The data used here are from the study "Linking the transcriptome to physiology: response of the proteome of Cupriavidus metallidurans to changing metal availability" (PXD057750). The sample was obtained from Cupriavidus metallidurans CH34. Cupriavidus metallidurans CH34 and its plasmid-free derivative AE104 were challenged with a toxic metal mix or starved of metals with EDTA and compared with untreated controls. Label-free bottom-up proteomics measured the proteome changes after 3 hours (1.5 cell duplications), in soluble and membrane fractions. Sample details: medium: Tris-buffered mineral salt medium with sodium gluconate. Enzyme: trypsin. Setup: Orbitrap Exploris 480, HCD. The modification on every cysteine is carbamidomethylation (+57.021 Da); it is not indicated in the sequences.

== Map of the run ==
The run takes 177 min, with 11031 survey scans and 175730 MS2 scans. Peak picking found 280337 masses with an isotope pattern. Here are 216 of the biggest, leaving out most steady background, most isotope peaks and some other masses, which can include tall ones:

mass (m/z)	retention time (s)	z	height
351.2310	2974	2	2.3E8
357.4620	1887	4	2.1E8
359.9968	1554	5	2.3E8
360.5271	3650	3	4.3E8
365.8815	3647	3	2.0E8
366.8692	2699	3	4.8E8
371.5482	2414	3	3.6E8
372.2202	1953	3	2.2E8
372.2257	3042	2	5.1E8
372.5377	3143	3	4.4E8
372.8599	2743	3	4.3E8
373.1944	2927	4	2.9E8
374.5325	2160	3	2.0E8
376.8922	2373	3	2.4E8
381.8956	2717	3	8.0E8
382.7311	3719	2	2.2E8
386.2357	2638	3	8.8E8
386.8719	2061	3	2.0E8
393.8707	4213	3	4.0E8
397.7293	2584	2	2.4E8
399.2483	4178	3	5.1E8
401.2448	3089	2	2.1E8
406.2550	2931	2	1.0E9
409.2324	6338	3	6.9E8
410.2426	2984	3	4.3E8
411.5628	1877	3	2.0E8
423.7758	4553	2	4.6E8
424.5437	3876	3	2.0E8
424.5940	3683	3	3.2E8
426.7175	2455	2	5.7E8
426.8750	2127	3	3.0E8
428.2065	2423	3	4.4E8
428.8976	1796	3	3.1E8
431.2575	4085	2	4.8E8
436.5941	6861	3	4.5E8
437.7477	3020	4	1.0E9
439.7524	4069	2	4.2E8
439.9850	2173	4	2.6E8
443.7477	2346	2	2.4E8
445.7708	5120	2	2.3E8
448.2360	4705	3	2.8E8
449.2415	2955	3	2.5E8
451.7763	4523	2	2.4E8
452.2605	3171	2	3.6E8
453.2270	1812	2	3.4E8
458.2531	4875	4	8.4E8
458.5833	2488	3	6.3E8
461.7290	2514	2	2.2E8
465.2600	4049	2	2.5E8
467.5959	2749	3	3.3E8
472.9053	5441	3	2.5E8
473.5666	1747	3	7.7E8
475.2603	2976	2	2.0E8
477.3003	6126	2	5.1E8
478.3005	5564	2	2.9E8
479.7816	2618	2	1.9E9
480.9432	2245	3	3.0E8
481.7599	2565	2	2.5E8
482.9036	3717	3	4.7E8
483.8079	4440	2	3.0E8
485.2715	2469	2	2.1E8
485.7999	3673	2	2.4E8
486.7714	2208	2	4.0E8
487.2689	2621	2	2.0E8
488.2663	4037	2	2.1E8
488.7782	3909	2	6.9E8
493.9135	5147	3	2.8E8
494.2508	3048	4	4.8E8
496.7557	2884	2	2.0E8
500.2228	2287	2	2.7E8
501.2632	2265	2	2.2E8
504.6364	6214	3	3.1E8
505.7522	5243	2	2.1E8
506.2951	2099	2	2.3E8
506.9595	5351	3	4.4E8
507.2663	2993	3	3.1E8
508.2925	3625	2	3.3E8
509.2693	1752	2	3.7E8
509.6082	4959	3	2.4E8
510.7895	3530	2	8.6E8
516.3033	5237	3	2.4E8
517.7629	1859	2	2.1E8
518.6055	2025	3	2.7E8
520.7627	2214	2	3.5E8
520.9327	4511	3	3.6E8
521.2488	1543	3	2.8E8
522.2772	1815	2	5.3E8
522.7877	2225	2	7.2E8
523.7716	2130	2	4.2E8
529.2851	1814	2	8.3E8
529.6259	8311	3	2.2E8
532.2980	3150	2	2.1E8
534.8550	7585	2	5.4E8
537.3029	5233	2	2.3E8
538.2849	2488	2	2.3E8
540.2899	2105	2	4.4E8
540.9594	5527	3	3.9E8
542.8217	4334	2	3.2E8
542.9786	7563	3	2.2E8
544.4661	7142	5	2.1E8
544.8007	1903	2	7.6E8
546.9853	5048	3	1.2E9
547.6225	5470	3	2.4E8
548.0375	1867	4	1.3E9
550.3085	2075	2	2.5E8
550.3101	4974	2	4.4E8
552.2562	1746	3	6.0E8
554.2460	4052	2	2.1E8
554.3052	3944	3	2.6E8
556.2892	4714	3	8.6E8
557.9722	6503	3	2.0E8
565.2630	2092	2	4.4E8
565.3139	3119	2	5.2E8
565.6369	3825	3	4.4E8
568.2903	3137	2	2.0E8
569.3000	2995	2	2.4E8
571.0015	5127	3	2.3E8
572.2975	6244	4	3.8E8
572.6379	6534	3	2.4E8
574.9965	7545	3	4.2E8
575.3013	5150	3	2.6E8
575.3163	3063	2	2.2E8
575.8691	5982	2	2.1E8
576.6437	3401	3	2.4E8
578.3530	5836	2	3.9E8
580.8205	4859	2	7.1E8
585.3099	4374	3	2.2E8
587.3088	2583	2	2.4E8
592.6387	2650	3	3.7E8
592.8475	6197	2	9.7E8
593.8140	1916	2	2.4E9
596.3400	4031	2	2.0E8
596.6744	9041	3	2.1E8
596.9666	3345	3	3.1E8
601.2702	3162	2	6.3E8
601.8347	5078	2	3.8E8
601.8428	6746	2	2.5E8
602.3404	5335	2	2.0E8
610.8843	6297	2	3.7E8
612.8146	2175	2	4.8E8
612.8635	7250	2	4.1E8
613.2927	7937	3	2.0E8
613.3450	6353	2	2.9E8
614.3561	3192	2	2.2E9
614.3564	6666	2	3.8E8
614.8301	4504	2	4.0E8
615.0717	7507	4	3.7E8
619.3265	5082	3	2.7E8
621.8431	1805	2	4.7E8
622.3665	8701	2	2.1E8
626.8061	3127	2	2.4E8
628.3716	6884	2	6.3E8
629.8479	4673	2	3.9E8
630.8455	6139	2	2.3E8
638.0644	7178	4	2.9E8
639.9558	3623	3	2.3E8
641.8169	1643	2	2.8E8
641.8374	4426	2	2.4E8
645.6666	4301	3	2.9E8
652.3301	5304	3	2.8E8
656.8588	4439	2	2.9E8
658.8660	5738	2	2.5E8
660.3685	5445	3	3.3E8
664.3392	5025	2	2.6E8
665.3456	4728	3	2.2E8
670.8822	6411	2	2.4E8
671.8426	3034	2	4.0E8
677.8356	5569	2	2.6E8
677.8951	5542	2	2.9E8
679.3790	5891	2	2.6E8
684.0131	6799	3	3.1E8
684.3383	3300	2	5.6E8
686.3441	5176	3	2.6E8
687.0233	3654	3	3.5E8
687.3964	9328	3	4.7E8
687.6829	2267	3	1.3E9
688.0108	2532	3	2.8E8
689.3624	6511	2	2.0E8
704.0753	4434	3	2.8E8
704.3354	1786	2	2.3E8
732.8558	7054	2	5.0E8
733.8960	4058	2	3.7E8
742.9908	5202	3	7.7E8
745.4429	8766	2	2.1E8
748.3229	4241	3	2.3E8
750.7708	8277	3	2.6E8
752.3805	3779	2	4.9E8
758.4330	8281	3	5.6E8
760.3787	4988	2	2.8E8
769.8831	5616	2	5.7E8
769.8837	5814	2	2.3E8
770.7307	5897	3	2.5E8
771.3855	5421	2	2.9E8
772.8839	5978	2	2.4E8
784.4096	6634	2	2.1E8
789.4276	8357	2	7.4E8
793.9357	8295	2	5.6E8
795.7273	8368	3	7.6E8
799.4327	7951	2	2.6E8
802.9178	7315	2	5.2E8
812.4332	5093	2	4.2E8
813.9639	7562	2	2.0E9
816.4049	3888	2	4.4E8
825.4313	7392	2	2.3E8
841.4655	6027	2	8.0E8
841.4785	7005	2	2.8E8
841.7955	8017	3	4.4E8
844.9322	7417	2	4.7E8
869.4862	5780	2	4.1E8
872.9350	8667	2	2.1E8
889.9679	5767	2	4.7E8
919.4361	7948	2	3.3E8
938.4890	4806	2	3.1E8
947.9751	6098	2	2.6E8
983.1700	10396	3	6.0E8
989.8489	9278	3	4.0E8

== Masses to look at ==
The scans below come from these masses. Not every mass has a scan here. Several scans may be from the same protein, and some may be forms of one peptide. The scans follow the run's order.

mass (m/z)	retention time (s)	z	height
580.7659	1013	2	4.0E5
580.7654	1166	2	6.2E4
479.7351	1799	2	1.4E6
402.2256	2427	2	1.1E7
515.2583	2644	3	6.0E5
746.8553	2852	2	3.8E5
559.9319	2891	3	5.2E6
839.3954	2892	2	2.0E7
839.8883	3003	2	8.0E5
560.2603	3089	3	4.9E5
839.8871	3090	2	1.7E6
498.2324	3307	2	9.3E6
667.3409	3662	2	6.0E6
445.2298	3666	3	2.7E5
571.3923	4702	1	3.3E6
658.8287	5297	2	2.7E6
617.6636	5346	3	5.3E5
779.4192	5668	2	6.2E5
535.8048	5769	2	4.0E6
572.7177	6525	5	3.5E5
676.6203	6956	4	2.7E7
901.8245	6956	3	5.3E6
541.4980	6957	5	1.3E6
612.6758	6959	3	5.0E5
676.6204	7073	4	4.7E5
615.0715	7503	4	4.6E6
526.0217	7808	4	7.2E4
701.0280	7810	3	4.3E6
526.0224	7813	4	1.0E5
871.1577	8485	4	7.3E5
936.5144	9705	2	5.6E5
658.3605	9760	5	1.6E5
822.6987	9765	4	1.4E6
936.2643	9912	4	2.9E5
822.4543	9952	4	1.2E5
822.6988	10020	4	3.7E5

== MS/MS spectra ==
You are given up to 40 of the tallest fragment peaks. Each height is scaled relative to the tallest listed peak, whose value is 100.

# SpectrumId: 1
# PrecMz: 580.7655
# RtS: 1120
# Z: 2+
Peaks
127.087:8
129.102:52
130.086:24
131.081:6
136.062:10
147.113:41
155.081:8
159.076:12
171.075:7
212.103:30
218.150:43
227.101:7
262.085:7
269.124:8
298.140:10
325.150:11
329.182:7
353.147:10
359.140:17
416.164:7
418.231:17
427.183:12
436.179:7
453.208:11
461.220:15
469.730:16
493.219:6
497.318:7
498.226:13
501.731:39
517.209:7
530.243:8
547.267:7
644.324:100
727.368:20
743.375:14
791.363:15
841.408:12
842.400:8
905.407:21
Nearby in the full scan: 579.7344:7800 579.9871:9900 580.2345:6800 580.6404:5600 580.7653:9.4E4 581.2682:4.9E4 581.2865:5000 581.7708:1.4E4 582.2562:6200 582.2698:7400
Likeliest peptide: TGPNM[+15.9949]PEAEAK - very strong
Protein: Chaperone SurA (surA, Q1LRA3)
Peak annotations:
y_1	147.113
y_2	218.150
y_4	418.231
y_5	547.267
y_6	644.324
y_7	791.363
y_8	905.407
y_8^2	453.208
y_9^2	501.731
y_10^2	530.243
b_2	159.076
b_5	517.209
y_1-H2O	129.102
y_1-NH3	130.086
y_3-H2O	329.182
y_8-CH4SO	841.408
y_9-CH4SO^2	469.730
y_9-NH3^2	493.219
b_4-NH3	353.147
a_2	131.081
internal GP-CO	127.087
internal GP	155.081
internal PN	212.103
internal PE	227.101
internal NM[+15.9949]	262.085
internal GPN	269.124
internal PEA	298.140
internal PNM[+15.9949]	359.140
internal PEAE	427.183

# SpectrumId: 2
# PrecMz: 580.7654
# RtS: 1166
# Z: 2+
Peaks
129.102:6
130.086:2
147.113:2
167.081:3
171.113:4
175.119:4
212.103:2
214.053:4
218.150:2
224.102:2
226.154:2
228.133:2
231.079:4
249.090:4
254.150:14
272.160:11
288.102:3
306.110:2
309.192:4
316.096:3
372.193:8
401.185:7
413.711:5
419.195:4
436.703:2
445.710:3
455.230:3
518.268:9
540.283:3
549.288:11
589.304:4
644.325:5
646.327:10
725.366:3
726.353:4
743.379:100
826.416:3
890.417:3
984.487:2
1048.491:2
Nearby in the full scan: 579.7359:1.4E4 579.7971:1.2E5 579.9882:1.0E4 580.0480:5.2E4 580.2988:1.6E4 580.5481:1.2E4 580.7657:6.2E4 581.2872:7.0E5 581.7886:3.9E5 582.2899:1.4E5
Same precursor as scan 1. The peaks in common include scan 1's y_1, y_2 and y_6.
Likeliest peptide: TGPNM[+15.9949]PEAEAK - strong
Protein: Chaperone SurA (surA, Q1LRA3)
Peak annotations:
y_1	147.113
y_2	218.150
y_6	644.325
y_1-H2O	129.102
y_1-NH3	130.086
a_3	228.133

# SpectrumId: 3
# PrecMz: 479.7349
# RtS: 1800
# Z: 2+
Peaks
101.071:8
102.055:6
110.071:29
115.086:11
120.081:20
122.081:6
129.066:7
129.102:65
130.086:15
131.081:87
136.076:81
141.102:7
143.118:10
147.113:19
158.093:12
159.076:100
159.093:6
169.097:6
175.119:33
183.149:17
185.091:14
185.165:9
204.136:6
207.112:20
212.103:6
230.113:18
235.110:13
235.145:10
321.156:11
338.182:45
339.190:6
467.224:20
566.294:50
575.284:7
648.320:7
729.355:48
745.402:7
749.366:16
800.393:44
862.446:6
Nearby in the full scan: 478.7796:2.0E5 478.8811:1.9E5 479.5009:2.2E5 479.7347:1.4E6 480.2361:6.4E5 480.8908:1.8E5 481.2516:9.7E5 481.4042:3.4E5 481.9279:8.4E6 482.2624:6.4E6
Likeliest peptide: SAAYVEYR - very strong
Protein: Chaperone SurA (surA, Q1LRA3)
Peak annotations:
y_1	175.119
y_2	338.182
y_3	467.224
y_4	566.294
y_5	729.355
y_6	800.393
b_2	159.076
b_3	230.113
y_1-NH3	158.093
y_2-NH3	321.156
b_3-H2O	212.103
a_2	131.081
E immonium	102.055
Y immonium	136.076

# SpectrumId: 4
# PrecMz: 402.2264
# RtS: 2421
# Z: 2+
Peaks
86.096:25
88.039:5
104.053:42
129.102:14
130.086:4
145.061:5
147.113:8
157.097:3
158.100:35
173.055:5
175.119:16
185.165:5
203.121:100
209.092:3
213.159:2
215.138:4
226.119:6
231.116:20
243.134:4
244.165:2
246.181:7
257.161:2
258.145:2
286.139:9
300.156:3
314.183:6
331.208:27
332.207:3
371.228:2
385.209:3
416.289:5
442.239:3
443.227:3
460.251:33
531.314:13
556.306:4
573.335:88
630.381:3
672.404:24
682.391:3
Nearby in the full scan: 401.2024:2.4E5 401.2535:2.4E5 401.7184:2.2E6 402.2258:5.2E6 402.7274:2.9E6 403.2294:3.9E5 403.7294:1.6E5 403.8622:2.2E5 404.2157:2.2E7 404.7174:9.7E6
Likeliest peptide: MVADLVR - weak
Protein: histidine kinase (envZ, Q1LR24), if the peptide is right
Peak annotations:
y_1	175.119
y_5	573.335
y_6	672.404
b_2	231.116
y_2-NH3	257.161
y_5-NH3	556.306
a_2	203.121
internal LV-CO	185.165
internal LV	213.159
internal VAD	286.139
internal ADL	300.156
L/I immonium	86.096
D immonium	88.039
M immonium	104.053

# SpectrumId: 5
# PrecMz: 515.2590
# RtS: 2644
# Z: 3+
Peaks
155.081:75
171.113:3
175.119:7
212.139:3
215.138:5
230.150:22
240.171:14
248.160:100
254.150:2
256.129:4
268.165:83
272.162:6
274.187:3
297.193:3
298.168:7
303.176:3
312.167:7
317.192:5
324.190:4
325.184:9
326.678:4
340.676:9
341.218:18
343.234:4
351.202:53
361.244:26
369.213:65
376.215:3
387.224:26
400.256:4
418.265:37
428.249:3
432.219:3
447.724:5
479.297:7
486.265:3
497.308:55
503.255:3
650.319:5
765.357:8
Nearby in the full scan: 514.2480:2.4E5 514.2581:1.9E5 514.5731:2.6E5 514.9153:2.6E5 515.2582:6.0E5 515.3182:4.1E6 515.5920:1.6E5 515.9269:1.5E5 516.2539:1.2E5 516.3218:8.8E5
Likeliest peptide: DRITHGVDFADAAR - strong
Protein: Chaperone SurA (surA, Q1LRA3)
Peak annotations:
y_1	175.119
y_3	317.192
y_4	432.219
y_5	503.255
y_6	650.319
y_7	765.357
b_4	486.265
b_5^2	312.167
b_6^2	340.676
b_8^2	447.724

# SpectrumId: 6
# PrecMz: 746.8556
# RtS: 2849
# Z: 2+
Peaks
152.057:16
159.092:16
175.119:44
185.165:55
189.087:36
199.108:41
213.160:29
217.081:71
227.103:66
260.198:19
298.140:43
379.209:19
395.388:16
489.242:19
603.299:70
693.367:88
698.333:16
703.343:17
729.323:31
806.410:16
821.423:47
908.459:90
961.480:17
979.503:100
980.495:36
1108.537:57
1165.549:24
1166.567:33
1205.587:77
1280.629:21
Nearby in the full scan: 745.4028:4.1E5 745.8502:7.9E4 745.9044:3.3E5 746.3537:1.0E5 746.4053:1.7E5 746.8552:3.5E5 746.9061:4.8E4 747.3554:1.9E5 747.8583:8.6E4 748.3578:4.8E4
Likeliest peptide: SEAPEASQGGSLGFR - very strong
Protein: Chaperone SurA (surA, Q1LRA3)
Peak annotations:
y_1	175.119
y_3	379.209
y_7	693.367
y_8	821.423
y_9	908.459
y_10	979.503
y_11	1108.537
y_12	1205.587
y_12^2	603.299
y_14^2	703.343
b_2	217.081
y_10-H2O	961.480
a_2	189.087
internal PE-CO	199.108
internal PE	227.103
internal EAP	298.140

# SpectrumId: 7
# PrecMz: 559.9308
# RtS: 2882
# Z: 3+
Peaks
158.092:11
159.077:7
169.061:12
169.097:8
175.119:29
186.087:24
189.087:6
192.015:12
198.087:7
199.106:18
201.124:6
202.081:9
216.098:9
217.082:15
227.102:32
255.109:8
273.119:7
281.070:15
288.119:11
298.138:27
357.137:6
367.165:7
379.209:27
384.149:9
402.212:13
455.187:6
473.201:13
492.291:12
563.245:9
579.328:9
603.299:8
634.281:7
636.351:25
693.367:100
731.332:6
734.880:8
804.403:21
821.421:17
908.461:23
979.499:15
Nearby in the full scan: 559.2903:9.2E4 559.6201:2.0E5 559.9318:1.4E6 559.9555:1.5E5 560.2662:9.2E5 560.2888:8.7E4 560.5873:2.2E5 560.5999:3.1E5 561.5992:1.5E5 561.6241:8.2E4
Against scan 6, the neutral mass is about 185.07 Da heavier. Shared peaks include scan 6's y_1, y_3, y_7, y_8, y_9, y_10 and y_12^2.
Likeliest peptide: ANSEAPEASQGGSLGFR - very strong
Protein: Chaperone SurA (surA, Q1LRA3)
Peak annotations:
y_1	175.119
y_3	379.209
y_4	492.291
y_5	579.328
y_6	636.351
y_7	693.367
y_8	821.421
y_9	908.461
y_10	979.499
y_12^2	603.299
b_2	186.087
b_3	273.119
b_5	473.201
y_8-NH3	804.403
y_8-H2O^2	402.212
b_2-NH3	169.061
b_3-H2O	255.109
b_4-H2O	384.149
b_5-H2O	455.187
a_2	158.092
internal AS	159.077
internal AP	169.097
internal SE-CO	189.087
internal SQ-H2O	198.087
internal PE-CO	199.106
internal SL	201.124
internal NS	202.081
internal SQ	216.098
internal SE	217.082
internal PE	227.102
internal SEA	288.119
internal EAP	298.138

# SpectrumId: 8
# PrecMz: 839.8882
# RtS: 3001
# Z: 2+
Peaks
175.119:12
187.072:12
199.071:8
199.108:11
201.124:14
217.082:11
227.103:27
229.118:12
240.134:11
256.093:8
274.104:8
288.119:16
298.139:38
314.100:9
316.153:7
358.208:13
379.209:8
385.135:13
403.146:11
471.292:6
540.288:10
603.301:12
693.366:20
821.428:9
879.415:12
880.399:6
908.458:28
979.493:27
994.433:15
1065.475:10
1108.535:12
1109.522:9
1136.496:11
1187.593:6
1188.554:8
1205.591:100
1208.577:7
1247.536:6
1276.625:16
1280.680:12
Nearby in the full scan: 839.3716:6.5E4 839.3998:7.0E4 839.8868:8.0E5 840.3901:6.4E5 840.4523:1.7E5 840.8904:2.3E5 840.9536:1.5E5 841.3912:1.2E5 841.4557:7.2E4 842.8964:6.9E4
Against scan 7, this peptide measures about 0.99 Da heavier. Recurring here: scan 7's y_1, y_3, y_7, y_8, y_9, y_10 and y_12^2. Moved by the same mass: scan 7's b_3 to 274.104.
Likeliest peptide: AN[+0.9840]SEAPEASQGGSLGFR - very strong
Protein: Chaperone SurA (surA, Q1LRA3)
Peak annotations:
y_1	175.119
y_3	379.209
y_7	693.366
y_8	821.428
y_9	908.458
y_10	979.493
y_11	1108.535
y_12	1205.591
y_12^2	603.301
y_13	1276.625
b_2	187.072
b_3	274.104
b_4	403.146
y_12-NH3	1188.554
b_3-H2O	256.093
b_4-H2O	385.135
internal SE-H2O	199.071
internal PE-CO	199.108
internal SL	201.124
internal SE	217.082
internal PE	227.103
internal SEA	288.119
internal EAP	298.139

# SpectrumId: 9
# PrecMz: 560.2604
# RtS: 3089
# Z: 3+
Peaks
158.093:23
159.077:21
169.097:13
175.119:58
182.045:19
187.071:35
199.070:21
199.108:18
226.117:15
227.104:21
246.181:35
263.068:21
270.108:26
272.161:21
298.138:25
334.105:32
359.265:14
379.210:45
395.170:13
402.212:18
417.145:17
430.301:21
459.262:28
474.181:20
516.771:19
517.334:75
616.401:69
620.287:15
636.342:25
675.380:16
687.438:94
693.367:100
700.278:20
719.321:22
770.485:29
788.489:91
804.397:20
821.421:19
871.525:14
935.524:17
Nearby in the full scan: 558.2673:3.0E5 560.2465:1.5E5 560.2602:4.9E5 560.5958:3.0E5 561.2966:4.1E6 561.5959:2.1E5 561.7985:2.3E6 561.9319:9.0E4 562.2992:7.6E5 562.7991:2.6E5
The same neutral mass as scan 8, in a different charge state. Recurring here: that scan's b_2, y_1, y_3, y_7 and y_8.
Likeliest peptide: AN[+0.9840]SEAPEASQGGSLGFR - strong
Protein: Chaperone SurA (surA, Q1LRA3)
Peak annotations:
y_1	175.119
y_3	379.210
y_6	636.342
y_7	693.367
y_8	821.421
b_2	187.071
b_5	474.181
b_7	700.278
y_1-NH3	158.093
y_8-NH3	804.397
y_8-H2O^2	402.212
a_2	159.077
internal EAP	298.138

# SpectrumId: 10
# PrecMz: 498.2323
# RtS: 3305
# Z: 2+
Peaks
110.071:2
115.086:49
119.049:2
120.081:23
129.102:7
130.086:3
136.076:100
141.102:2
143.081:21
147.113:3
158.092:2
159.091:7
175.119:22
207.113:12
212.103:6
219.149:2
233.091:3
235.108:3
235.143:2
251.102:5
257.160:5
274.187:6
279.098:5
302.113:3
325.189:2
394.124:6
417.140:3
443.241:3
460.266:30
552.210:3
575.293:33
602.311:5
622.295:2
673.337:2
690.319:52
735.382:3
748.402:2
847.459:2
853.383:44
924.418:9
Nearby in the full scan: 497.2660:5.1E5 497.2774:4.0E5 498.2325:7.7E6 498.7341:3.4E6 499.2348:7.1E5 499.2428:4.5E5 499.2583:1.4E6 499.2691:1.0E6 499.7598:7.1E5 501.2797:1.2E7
Likeliest peptide: AAYDDWVR - very strong
Protein: Chaperone SurA (surA, Q1LRA3)
Peak annotations:
y_1	175.119
y_2	274.187
y_3	460.266
y_4	575.293
y_5	690.319
y_6	853.383
y_7	924.418
b_2	143.081
y_1-NH3	158.092
y_2-NH3	257.160
y_3-NH3	443.241
a_2	115.086
internal AY-CO	207.113
internal AY	235.108
internal YD-CO	251.102
internal YD	279.098
internal DW	302.113
internal YDD	394.124
internal DDW	417.140
Y immonium	136.076
W immonium	159.091

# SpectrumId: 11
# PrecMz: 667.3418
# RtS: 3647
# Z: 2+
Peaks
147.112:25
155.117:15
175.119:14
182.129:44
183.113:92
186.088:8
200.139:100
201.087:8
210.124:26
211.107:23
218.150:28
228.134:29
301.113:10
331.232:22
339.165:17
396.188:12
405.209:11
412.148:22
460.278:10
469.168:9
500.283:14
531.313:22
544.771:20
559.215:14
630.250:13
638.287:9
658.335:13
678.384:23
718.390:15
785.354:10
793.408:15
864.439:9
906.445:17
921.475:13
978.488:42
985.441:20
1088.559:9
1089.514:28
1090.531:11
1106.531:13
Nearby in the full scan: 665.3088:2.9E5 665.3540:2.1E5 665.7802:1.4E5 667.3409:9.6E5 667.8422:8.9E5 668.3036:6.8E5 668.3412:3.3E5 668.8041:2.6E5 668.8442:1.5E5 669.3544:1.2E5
Likeliest peptide: QVQGGADFAELAK - very strong
Protein: Chaperone SurA (surA, Q1LRA3)
Peak annotations:
y_1	147.112
y_2	218.150
y_3	331.232
y_4	460.278
y_5	531.313
y_6	678.384
y_7	793.408
y_8	864.439
y_9	921.475
y_10	978.488
y_11	1106.531
b_2	228.134
y_11-NH3	1089.514
y_11-H2O^2	544.771
b_2-H2O	210.124
b_2-NH3	211.107
b_3-NH3	339.165
b_4-NH3	396.188
b_7-H2O	638.287
b_8-H2O	785.354
b_10-H2O	985.441
a_2	200.139
parent-H2O^2	658.335
internal QG	186.088
internal AE	201.087
Probable second peptide in the scan: ENGQGMAFPVER, charge 2, m/z 667.81; its peaks: y_1 175.119, b_3 301.113, y_4 500.283, y_6 718.390, y_8 906.445

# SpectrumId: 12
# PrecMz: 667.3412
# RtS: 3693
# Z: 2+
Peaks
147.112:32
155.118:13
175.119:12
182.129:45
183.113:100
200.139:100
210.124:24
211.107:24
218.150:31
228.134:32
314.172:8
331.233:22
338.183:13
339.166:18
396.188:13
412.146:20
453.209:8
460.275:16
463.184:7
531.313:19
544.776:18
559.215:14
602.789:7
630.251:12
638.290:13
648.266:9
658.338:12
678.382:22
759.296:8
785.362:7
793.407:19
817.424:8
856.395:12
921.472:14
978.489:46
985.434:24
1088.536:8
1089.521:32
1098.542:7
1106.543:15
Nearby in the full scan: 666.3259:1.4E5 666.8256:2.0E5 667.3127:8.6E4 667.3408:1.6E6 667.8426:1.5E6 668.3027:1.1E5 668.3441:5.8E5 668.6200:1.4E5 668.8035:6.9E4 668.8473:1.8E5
Same precursor as scan 11. The peaks in common include scan 11's y_3, y_4, y_5, y_6, y_7, y_9, y_10 and y_11.
Likeliest peptide: QVQGGADFAELAK - very strong
Protein: Chaperone SurA (surA, Q1LRA3)
Peak annotations:
y_1	147.112
y_2	218.150
y_3	331.233
y_4	460.275
y_5	531.313
y_6	678.382
y_7	793.407
y_9	921.472
y_10	978.489
y_11	1106.543
b_2	228.134
y_11-H2O	1088.536
y_11-NH3	1089.521
y_11-H2O^2	544.776
b_2-H2O	210.124
b_2-NH3	211.107
b_3-H2O	338.183
b_3-NH3	339.166
b_4-NH3	396.188
b_5-NH3	453.209
b_7-H2O	638.290
b_8-H2O	785.362
b_9-H2O	856.395
b_10-H2O	985.434
a_2	200.139
parent-H2O^2	658.338
internal AEL	314.172
internal DFAE	463.184

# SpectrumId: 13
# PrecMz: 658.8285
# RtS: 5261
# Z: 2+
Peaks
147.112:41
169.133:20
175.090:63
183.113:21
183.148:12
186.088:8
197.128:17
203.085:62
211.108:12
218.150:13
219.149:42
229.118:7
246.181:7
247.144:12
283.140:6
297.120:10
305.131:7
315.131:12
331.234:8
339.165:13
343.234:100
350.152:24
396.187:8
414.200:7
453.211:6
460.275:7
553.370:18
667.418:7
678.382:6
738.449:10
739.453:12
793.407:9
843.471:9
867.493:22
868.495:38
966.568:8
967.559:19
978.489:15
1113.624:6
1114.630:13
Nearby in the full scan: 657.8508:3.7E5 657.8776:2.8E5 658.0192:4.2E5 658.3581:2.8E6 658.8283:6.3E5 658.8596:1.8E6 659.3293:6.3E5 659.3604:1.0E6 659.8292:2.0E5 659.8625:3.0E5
Relative to scan 12, this peptide measures about 17.03 Da lighter. Recurring here: scan 12's y_1, y_2, y_3, y_4, y_6, y_7 and y_10. Shifted by that mass: that scan's b_2 to 211.108.
Likeliest peptide: [-17.0265]-QVQGGADFAELAK - very strong
Protein: Chaperone SurA (surA, Q1LRA3)
Peak annotations:
y_1	147.112
y_2	218.150
y_3	331.234
y_4	460.275
y_6	678.382
y_7	793.407
y_10	978.489
b_2	211.108
b_3	339.165
b_4	396.187
b_5	453.211
a_2	183.113
internal GGA	186.088

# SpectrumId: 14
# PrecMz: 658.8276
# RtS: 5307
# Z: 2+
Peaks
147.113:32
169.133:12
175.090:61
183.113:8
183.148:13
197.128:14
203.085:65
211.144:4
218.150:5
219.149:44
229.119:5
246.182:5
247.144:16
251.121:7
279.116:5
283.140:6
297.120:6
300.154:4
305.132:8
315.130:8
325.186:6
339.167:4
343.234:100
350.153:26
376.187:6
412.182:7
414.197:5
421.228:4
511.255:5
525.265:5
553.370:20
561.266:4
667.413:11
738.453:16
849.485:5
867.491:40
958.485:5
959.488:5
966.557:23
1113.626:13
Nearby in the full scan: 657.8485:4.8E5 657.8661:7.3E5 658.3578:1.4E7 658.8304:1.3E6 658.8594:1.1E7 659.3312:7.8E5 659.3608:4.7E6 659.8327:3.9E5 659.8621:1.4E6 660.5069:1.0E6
The same precursor as scan 13. Recurring here: that scan's b_3, y_1 and y_2.
Likeliest peptide: [-17.0265]-QVQGGADFAELAK - strong
Protein: Chaperone SurA (surA, Q1LRA3)
Peak annotations:
y_1	147.113
y_2	218.150
b_3	339.167
a_2	183.113
Probable second peptide in the scan: AMFVEANPIPVK, charge 2, m/z 658.36; its peaks: b_2 203.085, y_2 246.182, y_3 343.234, b_3 350.153, y_5 553.370, y_6 667.413, y_7 738.453, y_8 867.491, y_9 966.557, y_10 1113.626

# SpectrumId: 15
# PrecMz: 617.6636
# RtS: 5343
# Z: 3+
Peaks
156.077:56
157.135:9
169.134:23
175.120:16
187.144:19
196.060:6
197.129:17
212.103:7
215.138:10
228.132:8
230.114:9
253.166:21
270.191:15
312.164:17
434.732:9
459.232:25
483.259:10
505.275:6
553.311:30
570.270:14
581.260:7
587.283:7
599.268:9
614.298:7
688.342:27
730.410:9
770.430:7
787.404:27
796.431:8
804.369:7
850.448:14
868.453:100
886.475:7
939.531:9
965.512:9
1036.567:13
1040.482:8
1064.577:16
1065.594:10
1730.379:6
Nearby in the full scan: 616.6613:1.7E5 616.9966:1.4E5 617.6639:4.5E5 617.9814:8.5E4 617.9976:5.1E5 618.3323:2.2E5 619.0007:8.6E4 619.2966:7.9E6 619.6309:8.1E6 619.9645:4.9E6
Likeliest peptide: LRPGEISDPVVTQFGVH - very strong
Protein: Chaperone SurA (surA, Q1LRA3)
Peak annotations:
y_1	156.077
y_3	312.164
y_4	459.232
y_5	587.283
y_6	688.342
y_7	787.404
y_8	886.475
b_2	270.191
b_5	553.311
b_8	868.453
b_8^2	434.732
b_9	965.512
b_9^2	483.259
b_10	1064.577
y_5-NH3	570.270
b_2-NH3	253.166
b_3-H2O^2	175.120
b_8-H2O	850.448
internal PV-CO	169.134
internal PV	197.129
internal TQ-H2O	212.103
internal TQ	230.114
internal PGEISD	599.268

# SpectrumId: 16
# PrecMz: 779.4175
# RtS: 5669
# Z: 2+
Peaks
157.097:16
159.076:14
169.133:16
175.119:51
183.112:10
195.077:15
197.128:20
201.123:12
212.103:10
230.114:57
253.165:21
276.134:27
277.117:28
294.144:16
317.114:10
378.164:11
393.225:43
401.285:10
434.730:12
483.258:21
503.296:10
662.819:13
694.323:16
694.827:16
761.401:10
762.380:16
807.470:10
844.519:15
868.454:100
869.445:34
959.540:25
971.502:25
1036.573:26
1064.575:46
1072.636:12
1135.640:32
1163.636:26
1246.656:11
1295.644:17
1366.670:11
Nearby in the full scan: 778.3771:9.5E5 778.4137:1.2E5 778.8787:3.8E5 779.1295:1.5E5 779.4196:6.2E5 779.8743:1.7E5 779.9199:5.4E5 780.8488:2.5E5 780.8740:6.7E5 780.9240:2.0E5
Compared with scan 15, the neutral mass is about 293.15 Da lighter. The peaks in common include scan 15's b_8, b_8^2, b_9^2 and b_10.
Likeliest peptide: LRPGEISDPVVTQF - strong
Protein: Chaperone SurA (surA, Q1LRA3)
Peak annotations:
y_2	294.144
b_8	868.454
b_8^2	434.730
b_9^2	483.258
b_10	1064.575
b_11	1163.636
y_2-H2O	276.134
y_2-NH3	277.117
y_3-NH3	378.164
b_2-NH3	253.165
a_10	1036.573

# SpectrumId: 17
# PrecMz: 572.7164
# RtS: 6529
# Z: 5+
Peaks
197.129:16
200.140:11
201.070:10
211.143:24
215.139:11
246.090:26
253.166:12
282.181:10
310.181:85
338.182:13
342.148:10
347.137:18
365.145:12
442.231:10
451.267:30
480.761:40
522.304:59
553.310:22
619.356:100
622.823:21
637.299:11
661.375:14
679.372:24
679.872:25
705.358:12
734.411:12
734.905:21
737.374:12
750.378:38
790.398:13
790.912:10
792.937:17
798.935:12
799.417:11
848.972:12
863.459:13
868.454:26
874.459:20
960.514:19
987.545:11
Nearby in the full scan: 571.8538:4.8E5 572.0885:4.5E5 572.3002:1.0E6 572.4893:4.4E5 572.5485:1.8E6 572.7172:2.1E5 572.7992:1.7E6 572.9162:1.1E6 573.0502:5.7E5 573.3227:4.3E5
Likeliest peptide: LRPGEISDPVVTQFGVHLIQVENRR - weak
Protein: Chaperone SurA (surA, Q1LRA3), if the peptide is right
Peak annotations:
y_12^2	734.411
y_14^2	848.972
b_5	553.310
b_8	868.454
b_15^2	798.935
y_17-H2O^2	987.545
b_2-NH3	253.166
b_15-NH3^2	790.398

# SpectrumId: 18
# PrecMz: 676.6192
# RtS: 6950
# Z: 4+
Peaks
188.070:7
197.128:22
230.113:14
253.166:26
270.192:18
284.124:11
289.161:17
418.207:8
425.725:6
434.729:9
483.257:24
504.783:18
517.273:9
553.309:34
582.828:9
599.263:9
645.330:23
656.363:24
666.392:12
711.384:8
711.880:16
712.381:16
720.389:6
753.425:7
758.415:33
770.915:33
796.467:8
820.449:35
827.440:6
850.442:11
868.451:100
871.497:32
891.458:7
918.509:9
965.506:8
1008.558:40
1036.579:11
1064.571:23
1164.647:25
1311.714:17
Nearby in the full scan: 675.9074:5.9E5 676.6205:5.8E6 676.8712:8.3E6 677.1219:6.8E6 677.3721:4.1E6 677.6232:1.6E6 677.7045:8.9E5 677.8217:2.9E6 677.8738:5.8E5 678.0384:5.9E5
Against scan 15, this peptide measures about 852.48 Da heavier. Recurring here: that scan's b_2, b_5, b_8, b_8^2, b_9, b_9^2 and b_10. Moved by the same mass: scan 15's y_1 to 1008.558 (y_8 here), y_3 to 1164.647 (y_10 here), y_4 to 1311.714 (y_11 here).
Likeliest peptide: LRPGEISDPVVTQFGVHLIQVENR - very strong
Protein: Chaperone SurA (surA, Q1LRA3)
Peak annotations:
y_2	289.161
y_3	418.207
y_4	517.273
y_5	645.330
y_6	758.415
y_7	871.497
y_8	1008.558
y_8^2	504.783
y_10	1164.647
y_10^2	582.828
y_11	1311.714
y_11^2	656.363
y_12^2	720.389
y_13^2	770.915
y_14^2	820.449
y_16^2	918.509
b_2	270.192
b_5	553.309
b_6	666.392
b_7	753.425
b_8	868.451
b_8^2	434.729
b_9	965.506
b_9^2	483.257
b_10	1064.571
y_12-H2O^2	711.384
y_12-NH3^2	711.880
b_2-NH3	253.166
b_8-H2O	850.442
b_8-H2O^2	425.725
a_10	1036.579
internal PV	197.128
internal TQ	230.113
internal PGE	284.124
internal PGEISD	599.263
y_12-NH3^2 isotope	712.381

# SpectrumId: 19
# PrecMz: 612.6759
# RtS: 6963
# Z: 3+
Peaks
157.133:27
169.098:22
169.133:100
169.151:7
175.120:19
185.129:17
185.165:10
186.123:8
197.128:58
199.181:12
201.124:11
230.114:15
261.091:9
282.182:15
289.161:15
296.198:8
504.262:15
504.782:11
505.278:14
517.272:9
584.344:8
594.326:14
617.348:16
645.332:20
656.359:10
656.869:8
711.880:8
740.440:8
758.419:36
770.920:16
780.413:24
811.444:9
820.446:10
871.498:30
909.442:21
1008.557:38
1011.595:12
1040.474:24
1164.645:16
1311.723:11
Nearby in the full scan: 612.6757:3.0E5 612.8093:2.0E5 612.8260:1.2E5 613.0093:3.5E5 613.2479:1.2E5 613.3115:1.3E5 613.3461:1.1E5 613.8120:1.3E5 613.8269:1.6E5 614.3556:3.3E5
Compared with scan 18, this peptide measures about 867.44 Da lighter. Recurring here: scan 18's y_7, y_8, y_8^2, y_10, y_11, y_11^2, y_13^2 and y_14^2. Moved by the same mass: that scan's b_10 to 197.128 (b_2 here).
Likeliest peptide: PVVTQFGVHLIQVENR - very strong
Protein: Chaperone SurA (surA, Q1LRA3)
Peak annotations:
y_1	175.120
y_2	289.161
y_4	517.272
y_5	645.332
y_6	758.419
y_7	871.498
y_8	1008.557
y_8^2	504.782
y_10	1164.645
y_11	1311.723
y_11^2	656.359
y_13^2	770.920
y_14^2	820.446
b_2	197.128
b_3	296.198
y_12-NH3^2	711.880
b_8-NH3	811.444
a_2	169.133
internal VT	201.124
internal TQ	230.114

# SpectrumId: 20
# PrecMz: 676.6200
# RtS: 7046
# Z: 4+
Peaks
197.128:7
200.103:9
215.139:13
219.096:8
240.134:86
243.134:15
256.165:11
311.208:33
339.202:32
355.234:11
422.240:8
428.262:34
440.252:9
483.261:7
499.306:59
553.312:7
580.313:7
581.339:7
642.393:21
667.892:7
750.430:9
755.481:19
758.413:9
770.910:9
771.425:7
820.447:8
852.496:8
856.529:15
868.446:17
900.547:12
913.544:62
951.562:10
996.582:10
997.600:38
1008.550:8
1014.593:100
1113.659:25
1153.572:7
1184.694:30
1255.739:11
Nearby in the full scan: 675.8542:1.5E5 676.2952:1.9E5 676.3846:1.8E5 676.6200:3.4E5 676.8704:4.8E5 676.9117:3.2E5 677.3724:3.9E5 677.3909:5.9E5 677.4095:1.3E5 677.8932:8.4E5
Same precursor as scan 18, but 2 min later. Recurring here: scan 18's b_5, b_8, b_9^2, y_6, y_8, y_13^2 and y_14^2.
Likeliest peptide: LRPGEISDPVVTQFGVHLIQVENR - strong
Protein: Chaperone SurA (surA, Q1LRA3)
Peak annotations:
y_6	758.413
y_8	1008.550
y_13^2	770.910
y_14^2	820.447
b_5	553.312
b_8	868.446
b_9^2	483.261
Probable second peptide in the scan: IAAVIGAAANVIAAE, charge 2, m/z 677.39; its peaks: y_2 219.096, b_3 256.165, b_4 355.234, b_10 852.496, b_11 951.562

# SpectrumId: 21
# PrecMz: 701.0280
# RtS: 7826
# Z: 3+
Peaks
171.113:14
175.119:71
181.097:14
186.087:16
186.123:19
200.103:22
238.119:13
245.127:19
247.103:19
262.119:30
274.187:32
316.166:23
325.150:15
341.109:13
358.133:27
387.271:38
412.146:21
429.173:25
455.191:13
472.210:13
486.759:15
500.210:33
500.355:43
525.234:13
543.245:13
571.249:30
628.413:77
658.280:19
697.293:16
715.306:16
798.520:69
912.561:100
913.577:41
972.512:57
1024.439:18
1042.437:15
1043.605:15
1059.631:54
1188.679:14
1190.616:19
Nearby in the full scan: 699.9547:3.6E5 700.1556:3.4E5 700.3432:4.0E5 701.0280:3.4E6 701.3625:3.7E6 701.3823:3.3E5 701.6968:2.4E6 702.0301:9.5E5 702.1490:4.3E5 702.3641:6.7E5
Likeliest peptide: N[+0.9840]GGQAAASGPTEFNVAQILVR - strong
Protein: Chaperone SurA (surA, Q1LRA3)
Peak annotations:
y_1	175.119
y_2	274.187
y_3	387.271
y_4	500.355
y_5	628.413
y_7	798.520
y_8	912.561
y_9	1059.631
y_10	1188.679
b_4	358.133
b_5	429.173
b_6	500.210
b_7	571.249
b_8	658.280
b_9	715.306
b_12	1042.437
b_4-NH3	341.109
b_5-NH3	412.146
b_9-H2O	697.293
b_12-H2O	1024.439
internal VA	171.113
internal GQ	186.087
internal QA	200.103
internal FN	262.119

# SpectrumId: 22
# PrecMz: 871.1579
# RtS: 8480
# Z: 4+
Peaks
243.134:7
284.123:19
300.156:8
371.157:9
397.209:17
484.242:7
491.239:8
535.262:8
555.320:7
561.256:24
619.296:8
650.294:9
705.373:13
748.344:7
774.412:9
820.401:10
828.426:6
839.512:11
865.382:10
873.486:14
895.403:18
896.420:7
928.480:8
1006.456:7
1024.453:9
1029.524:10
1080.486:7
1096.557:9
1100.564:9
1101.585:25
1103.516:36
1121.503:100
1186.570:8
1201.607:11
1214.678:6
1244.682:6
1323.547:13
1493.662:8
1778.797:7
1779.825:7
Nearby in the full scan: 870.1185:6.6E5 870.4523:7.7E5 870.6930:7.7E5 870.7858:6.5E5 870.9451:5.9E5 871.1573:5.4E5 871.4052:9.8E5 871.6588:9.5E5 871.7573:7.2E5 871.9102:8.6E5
Likeliest peptide: RYSQDGSASQGGELGWVSPGELVPEFEQAMNR - strong
Protein: Chaperone SurA (surA, Q1LRA3)
Peak annotations:
y_4	491.239
y_5	619.296
y_6	748.344
y_7	895.403
y_8	1024.453
y_9	1121.503
y_9^2	561.256
b_4	535.262
b_5	650.294
b_8	865.382
b_10	1080.486
b_13	1323.547
b_15	1493.662
b_17	1778.797
y_8-H2O	1006.456
internal EL	243.134
internal PGE	284.123
internal GEL	300.156
internal SPGE	371.157
internal PGEL	397.209
Probable second peptide in the scan: ERFDLLVLDLM[+15.9949]M[+15.9949]PGEDGLSICR, charge 3, m/z 871.09; its peaks: y_6 705.373, b_6 774.412, y_7 820.401, b_7 873.486, y_10 1103.516, b_10 1214.678

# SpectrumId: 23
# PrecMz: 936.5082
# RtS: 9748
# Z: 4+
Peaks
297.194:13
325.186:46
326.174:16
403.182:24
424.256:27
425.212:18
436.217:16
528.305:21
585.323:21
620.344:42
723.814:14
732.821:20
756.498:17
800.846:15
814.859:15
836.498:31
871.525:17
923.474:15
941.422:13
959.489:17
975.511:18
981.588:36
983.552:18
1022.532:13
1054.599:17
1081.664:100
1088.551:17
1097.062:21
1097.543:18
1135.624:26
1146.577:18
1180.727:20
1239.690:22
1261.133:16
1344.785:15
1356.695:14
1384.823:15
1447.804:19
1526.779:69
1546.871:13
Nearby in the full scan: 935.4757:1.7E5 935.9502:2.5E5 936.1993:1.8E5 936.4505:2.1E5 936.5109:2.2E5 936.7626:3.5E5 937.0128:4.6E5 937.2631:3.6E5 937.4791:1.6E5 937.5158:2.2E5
Likeliest peptide: EIGRLPAVFANAVVDLQPGAVVPEVLESAN[+0.9840]GFHVVK - weak
Protein: Chaperone SurA (surA, Q1LRA3), if the peptide is right
Peak annotations:
y_9	959.489
y_10	1088.551
y_14	1526.779
y_19^2	975.511
b_8	836.498
b_9	983.552
b_10	1054.599
b_12	1239.690
b_12^2	620.344
b_6-NH3^2	325.186
internal PGAVV	424.256

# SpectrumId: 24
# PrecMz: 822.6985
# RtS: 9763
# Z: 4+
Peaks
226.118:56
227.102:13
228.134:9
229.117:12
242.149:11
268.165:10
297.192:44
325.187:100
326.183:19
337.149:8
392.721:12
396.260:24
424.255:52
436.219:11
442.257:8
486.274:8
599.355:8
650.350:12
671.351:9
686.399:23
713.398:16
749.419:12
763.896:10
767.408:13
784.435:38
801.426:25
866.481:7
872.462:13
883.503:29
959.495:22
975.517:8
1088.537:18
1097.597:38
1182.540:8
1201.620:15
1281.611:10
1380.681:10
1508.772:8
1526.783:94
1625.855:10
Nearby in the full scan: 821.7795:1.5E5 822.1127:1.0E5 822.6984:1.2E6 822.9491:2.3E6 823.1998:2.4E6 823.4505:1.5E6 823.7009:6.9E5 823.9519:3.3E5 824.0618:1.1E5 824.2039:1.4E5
Likeliest peptide: LPAVFANAVVDLQPGAVVPEVLESAN[+0.9840]GFHVVK - strong
Protein: Chaperone SurA (surA, Q1LRA3)
Peak annotations:
y_6	686.399
y_7	801.426
y_8	872.462
y_9	959.495
y_10	1088.537
y_11	1201.620
y_14	1526.783
y_14^2	763.896
y_15	1625.855
y_19^2	975.517
b_6	599.355
b_7	713.398
b_8	784.435
b_9	883.503
b_11	1097.597
y_14-H2O	1508.772
b_8-NH3	767.408
b_9-NH3	866.481
internal QP	226.118
internal PE	227.102
internal GAV	228.134
internal DL	229.117
internal LQ	242.149
internal PAV	268.165
internal PGAV	325.187
internal PGAVV	424.255
internal PAVFA	486.274

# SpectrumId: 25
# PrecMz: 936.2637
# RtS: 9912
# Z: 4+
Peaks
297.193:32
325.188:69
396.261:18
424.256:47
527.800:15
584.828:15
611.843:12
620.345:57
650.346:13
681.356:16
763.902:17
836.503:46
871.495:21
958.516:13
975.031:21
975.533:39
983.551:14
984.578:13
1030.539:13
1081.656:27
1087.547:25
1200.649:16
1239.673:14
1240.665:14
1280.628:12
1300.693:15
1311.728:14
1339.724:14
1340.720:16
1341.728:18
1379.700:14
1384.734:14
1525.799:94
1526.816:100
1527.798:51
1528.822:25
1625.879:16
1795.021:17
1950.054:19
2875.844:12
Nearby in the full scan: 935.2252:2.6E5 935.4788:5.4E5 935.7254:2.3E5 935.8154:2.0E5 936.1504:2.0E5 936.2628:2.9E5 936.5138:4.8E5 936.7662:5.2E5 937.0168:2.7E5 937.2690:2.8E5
Likeliest peptide: EIGRLPAVFANAVVDLQPGAVVPEVLESANGFHVVK - strong
Protein: Chaperone SurA (surA, Q1LRA3)
Peak annotations:
y_8	871.495
y_9	958.516
y_10	1087.547
y_11	1200.649
y_12^2	650.346
y_14	1525.799
y_19^2	975.031
b_8	836.503
b_9	983.551
b_10^2	527.800
b_11^2	584.828
b_12	1239.673
b_12^2	620.345
b_30^2	1528.822
y_20-NH3^2	1030.539
b_6-NH3^2	325.188
b_12-NH3^2	611.843
internal PGAVV	424.256
y_19^2 isotope	975.533
b_12 isotope	1240.665

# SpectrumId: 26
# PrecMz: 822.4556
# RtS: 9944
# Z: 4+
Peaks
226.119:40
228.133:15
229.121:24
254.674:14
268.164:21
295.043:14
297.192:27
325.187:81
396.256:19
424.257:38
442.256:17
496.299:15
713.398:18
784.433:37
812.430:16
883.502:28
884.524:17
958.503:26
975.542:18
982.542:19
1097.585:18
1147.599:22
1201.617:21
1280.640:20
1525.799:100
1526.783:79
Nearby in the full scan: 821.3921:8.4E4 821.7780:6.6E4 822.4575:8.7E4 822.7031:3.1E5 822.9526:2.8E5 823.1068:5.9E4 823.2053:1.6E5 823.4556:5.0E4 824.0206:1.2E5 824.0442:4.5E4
Relative to scan 24, the neutral mass is about 0.97 Da lighter. Shared peaks include scan 24's b_7, b_8, b_9 and b_11. Shifted by that mass: scan 24's y_9 to 958.503, y_14 to 1525.799.
Likeliest peptide: LPAVFANAVVDLQPGAVVPEVLESANGFHVVK - weak
Protein: Chaperone SurA (surA, Q1LRA3), if the peptide is right
Peak annotations:
y_9	958.503
y_14	1525.799
b_7	713.398
b_8	784.433
b_9	883.502
b_11	1097.585
internal PGA	226.119
internal GAV	228.133
internal PAV	268.164
internal PGAV	325.187
internal PGAVV	424.257

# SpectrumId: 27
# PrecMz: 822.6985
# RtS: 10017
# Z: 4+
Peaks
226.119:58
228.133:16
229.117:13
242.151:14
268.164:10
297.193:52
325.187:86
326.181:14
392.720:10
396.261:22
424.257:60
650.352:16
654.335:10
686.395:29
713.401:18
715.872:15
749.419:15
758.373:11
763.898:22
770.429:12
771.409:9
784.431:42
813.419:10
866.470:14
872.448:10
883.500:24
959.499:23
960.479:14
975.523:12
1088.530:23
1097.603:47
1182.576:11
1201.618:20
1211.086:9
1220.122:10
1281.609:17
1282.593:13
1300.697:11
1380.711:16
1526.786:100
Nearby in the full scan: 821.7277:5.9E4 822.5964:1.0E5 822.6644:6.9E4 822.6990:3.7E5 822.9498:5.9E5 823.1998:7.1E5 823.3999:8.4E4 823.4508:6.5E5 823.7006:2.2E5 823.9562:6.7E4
The same precursor as scan 24, but 4 min later. The peaks in common include that scan's y_6, y_8, y_9, y_10, y_11, y_14, y_14^2 and y_19^2.
Likeliest peptide: LPAVFANAVVDLQPGAVVPEVLESAN[+0.9840]GFHVVK - strong
Protein: Chaperone SurA (surA, Q1LRA3)
Peak annotations:
y_6	686.395
y_8	872.448
y_9	959.499
y_10	1088.530
y_11	1201.618
y_12	1300.697
y_14	1526.786
y_14^2	763.898
y_15^2	813.419
y_19^2	975.523
y_27^2	1380.711
b_7	713.401
b_8	784.431
b_9	883.500
b_11	1097.603
b_9-NH3	866.470
internal QP	226.119
internal GAV	228.133
internal DL	229.117
internal LQ	242.151
internal PAV	268.164
internal PGAV	325.187
internal PGAVV	424.257

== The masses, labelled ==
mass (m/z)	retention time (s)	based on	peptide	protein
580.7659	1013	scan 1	TGPNM[+15.9949]PEAEAK	surA
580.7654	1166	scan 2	TGPNM[+15.9949]PEAEAK	surA
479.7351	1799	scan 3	SAAYVEYR	surA
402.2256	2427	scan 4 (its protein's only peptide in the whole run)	MVADLVR (only a guess)	envZ, if the peptide is right (rests on one peptide)
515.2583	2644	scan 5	DRITHGVDFADAAR	surA
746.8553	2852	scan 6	SEAPEASQGGSLGFR	surA
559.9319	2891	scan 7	ANSEAPEASQGGSLGFR	surA
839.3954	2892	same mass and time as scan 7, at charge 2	ANSEAPEASQGGSLGFR	surA
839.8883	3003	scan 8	AN[+0.9840]SEAPEASQGGSLGFR	surA
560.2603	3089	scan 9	AN[+0.9840]SEAPEASQGGSLGFR	surA
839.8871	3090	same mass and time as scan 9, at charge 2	AN[+0.9840]SEAPEASQGGSLGFR	surA
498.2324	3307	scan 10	AAYDDWVR	surA
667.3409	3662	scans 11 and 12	QVQGGADFAELAK	surA
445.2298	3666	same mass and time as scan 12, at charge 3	QVQGGADFAELAK	surA
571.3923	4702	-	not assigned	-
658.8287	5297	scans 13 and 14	[-17.0265]-QVQGGADFAELAK	surA
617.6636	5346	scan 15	LRPGEISDPVVTQFGVH	surA
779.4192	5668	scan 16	LRPGEISDPVVTQF	surA
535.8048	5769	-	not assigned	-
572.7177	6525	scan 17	LRPGEISDPVVTQFGVHLIQVENRR (uncertain)	surA, if the peptide is right
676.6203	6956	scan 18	LRPGEISDPVVTQFGVHLIQVENR	surA
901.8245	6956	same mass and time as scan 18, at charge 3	LRPGEISDPVVTQFGVHLIQVENR	surA
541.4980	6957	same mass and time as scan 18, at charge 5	LRPGEISDPVVTQFGVHLIQVENR	surA
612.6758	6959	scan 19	PVVTQFGVHLIQVENR	surA
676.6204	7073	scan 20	LRPGEISDPVVTQFGVHLIQVENR	surA
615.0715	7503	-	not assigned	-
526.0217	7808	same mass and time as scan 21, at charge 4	N[+0.9840]GGQAAASGPTEFNVAQILVR	surA
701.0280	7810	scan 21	N[+0.9840]GGQAAASGPTEFNVAQILVR	surA
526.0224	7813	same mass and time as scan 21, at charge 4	N[+0.9840]GGQAAASGPTEFNVAQILVR	surA
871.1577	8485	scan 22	RYSQDGSASQGGELGWVSPGELVPEFEQAMNR	surA
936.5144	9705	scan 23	EIGRLPAVFANAVVDLQPGAVVPEVLESAN[+0.9840]GFHVVK (only a guess)	surA, if the peptide is right
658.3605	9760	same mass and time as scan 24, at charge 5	LPAVFANAVVDLQPGAVVPEVLESAN[+0.9840]GFHVVK	surA
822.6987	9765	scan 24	LPAVFANAVVDLQPGAVVPEVLESAN[+0.9840]GFHVVK	surA
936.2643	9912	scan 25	EIGRLPAVFANAVVDLQPGAVVPEVLESANGFHVVK	surA
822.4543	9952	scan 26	LPAVFANAVVDLQPGAVVPEVLESANGFHVVK (uncertain)	surA, if the peptide is right
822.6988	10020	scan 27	LPAVFANAVVDLQPGAVVPEVLESAN[+0.9840]GFHVVK	surA

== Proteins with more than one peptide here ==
- Scans 1, 2, 3, 5, 6, 7, 8, 9, 10, 11, 12, 13, 14, 15, 16, 18, 19, 20, 21, 22, 24, 25 and 27: 15 peptides of Chaperone SurA (surA, Q1LRA3). These scans cover residues 221-241, 264-329, 358-368, 376-445, 470-477 and 481-488 of its 493 residues. Scans 17, 23 and 26 may belong here too.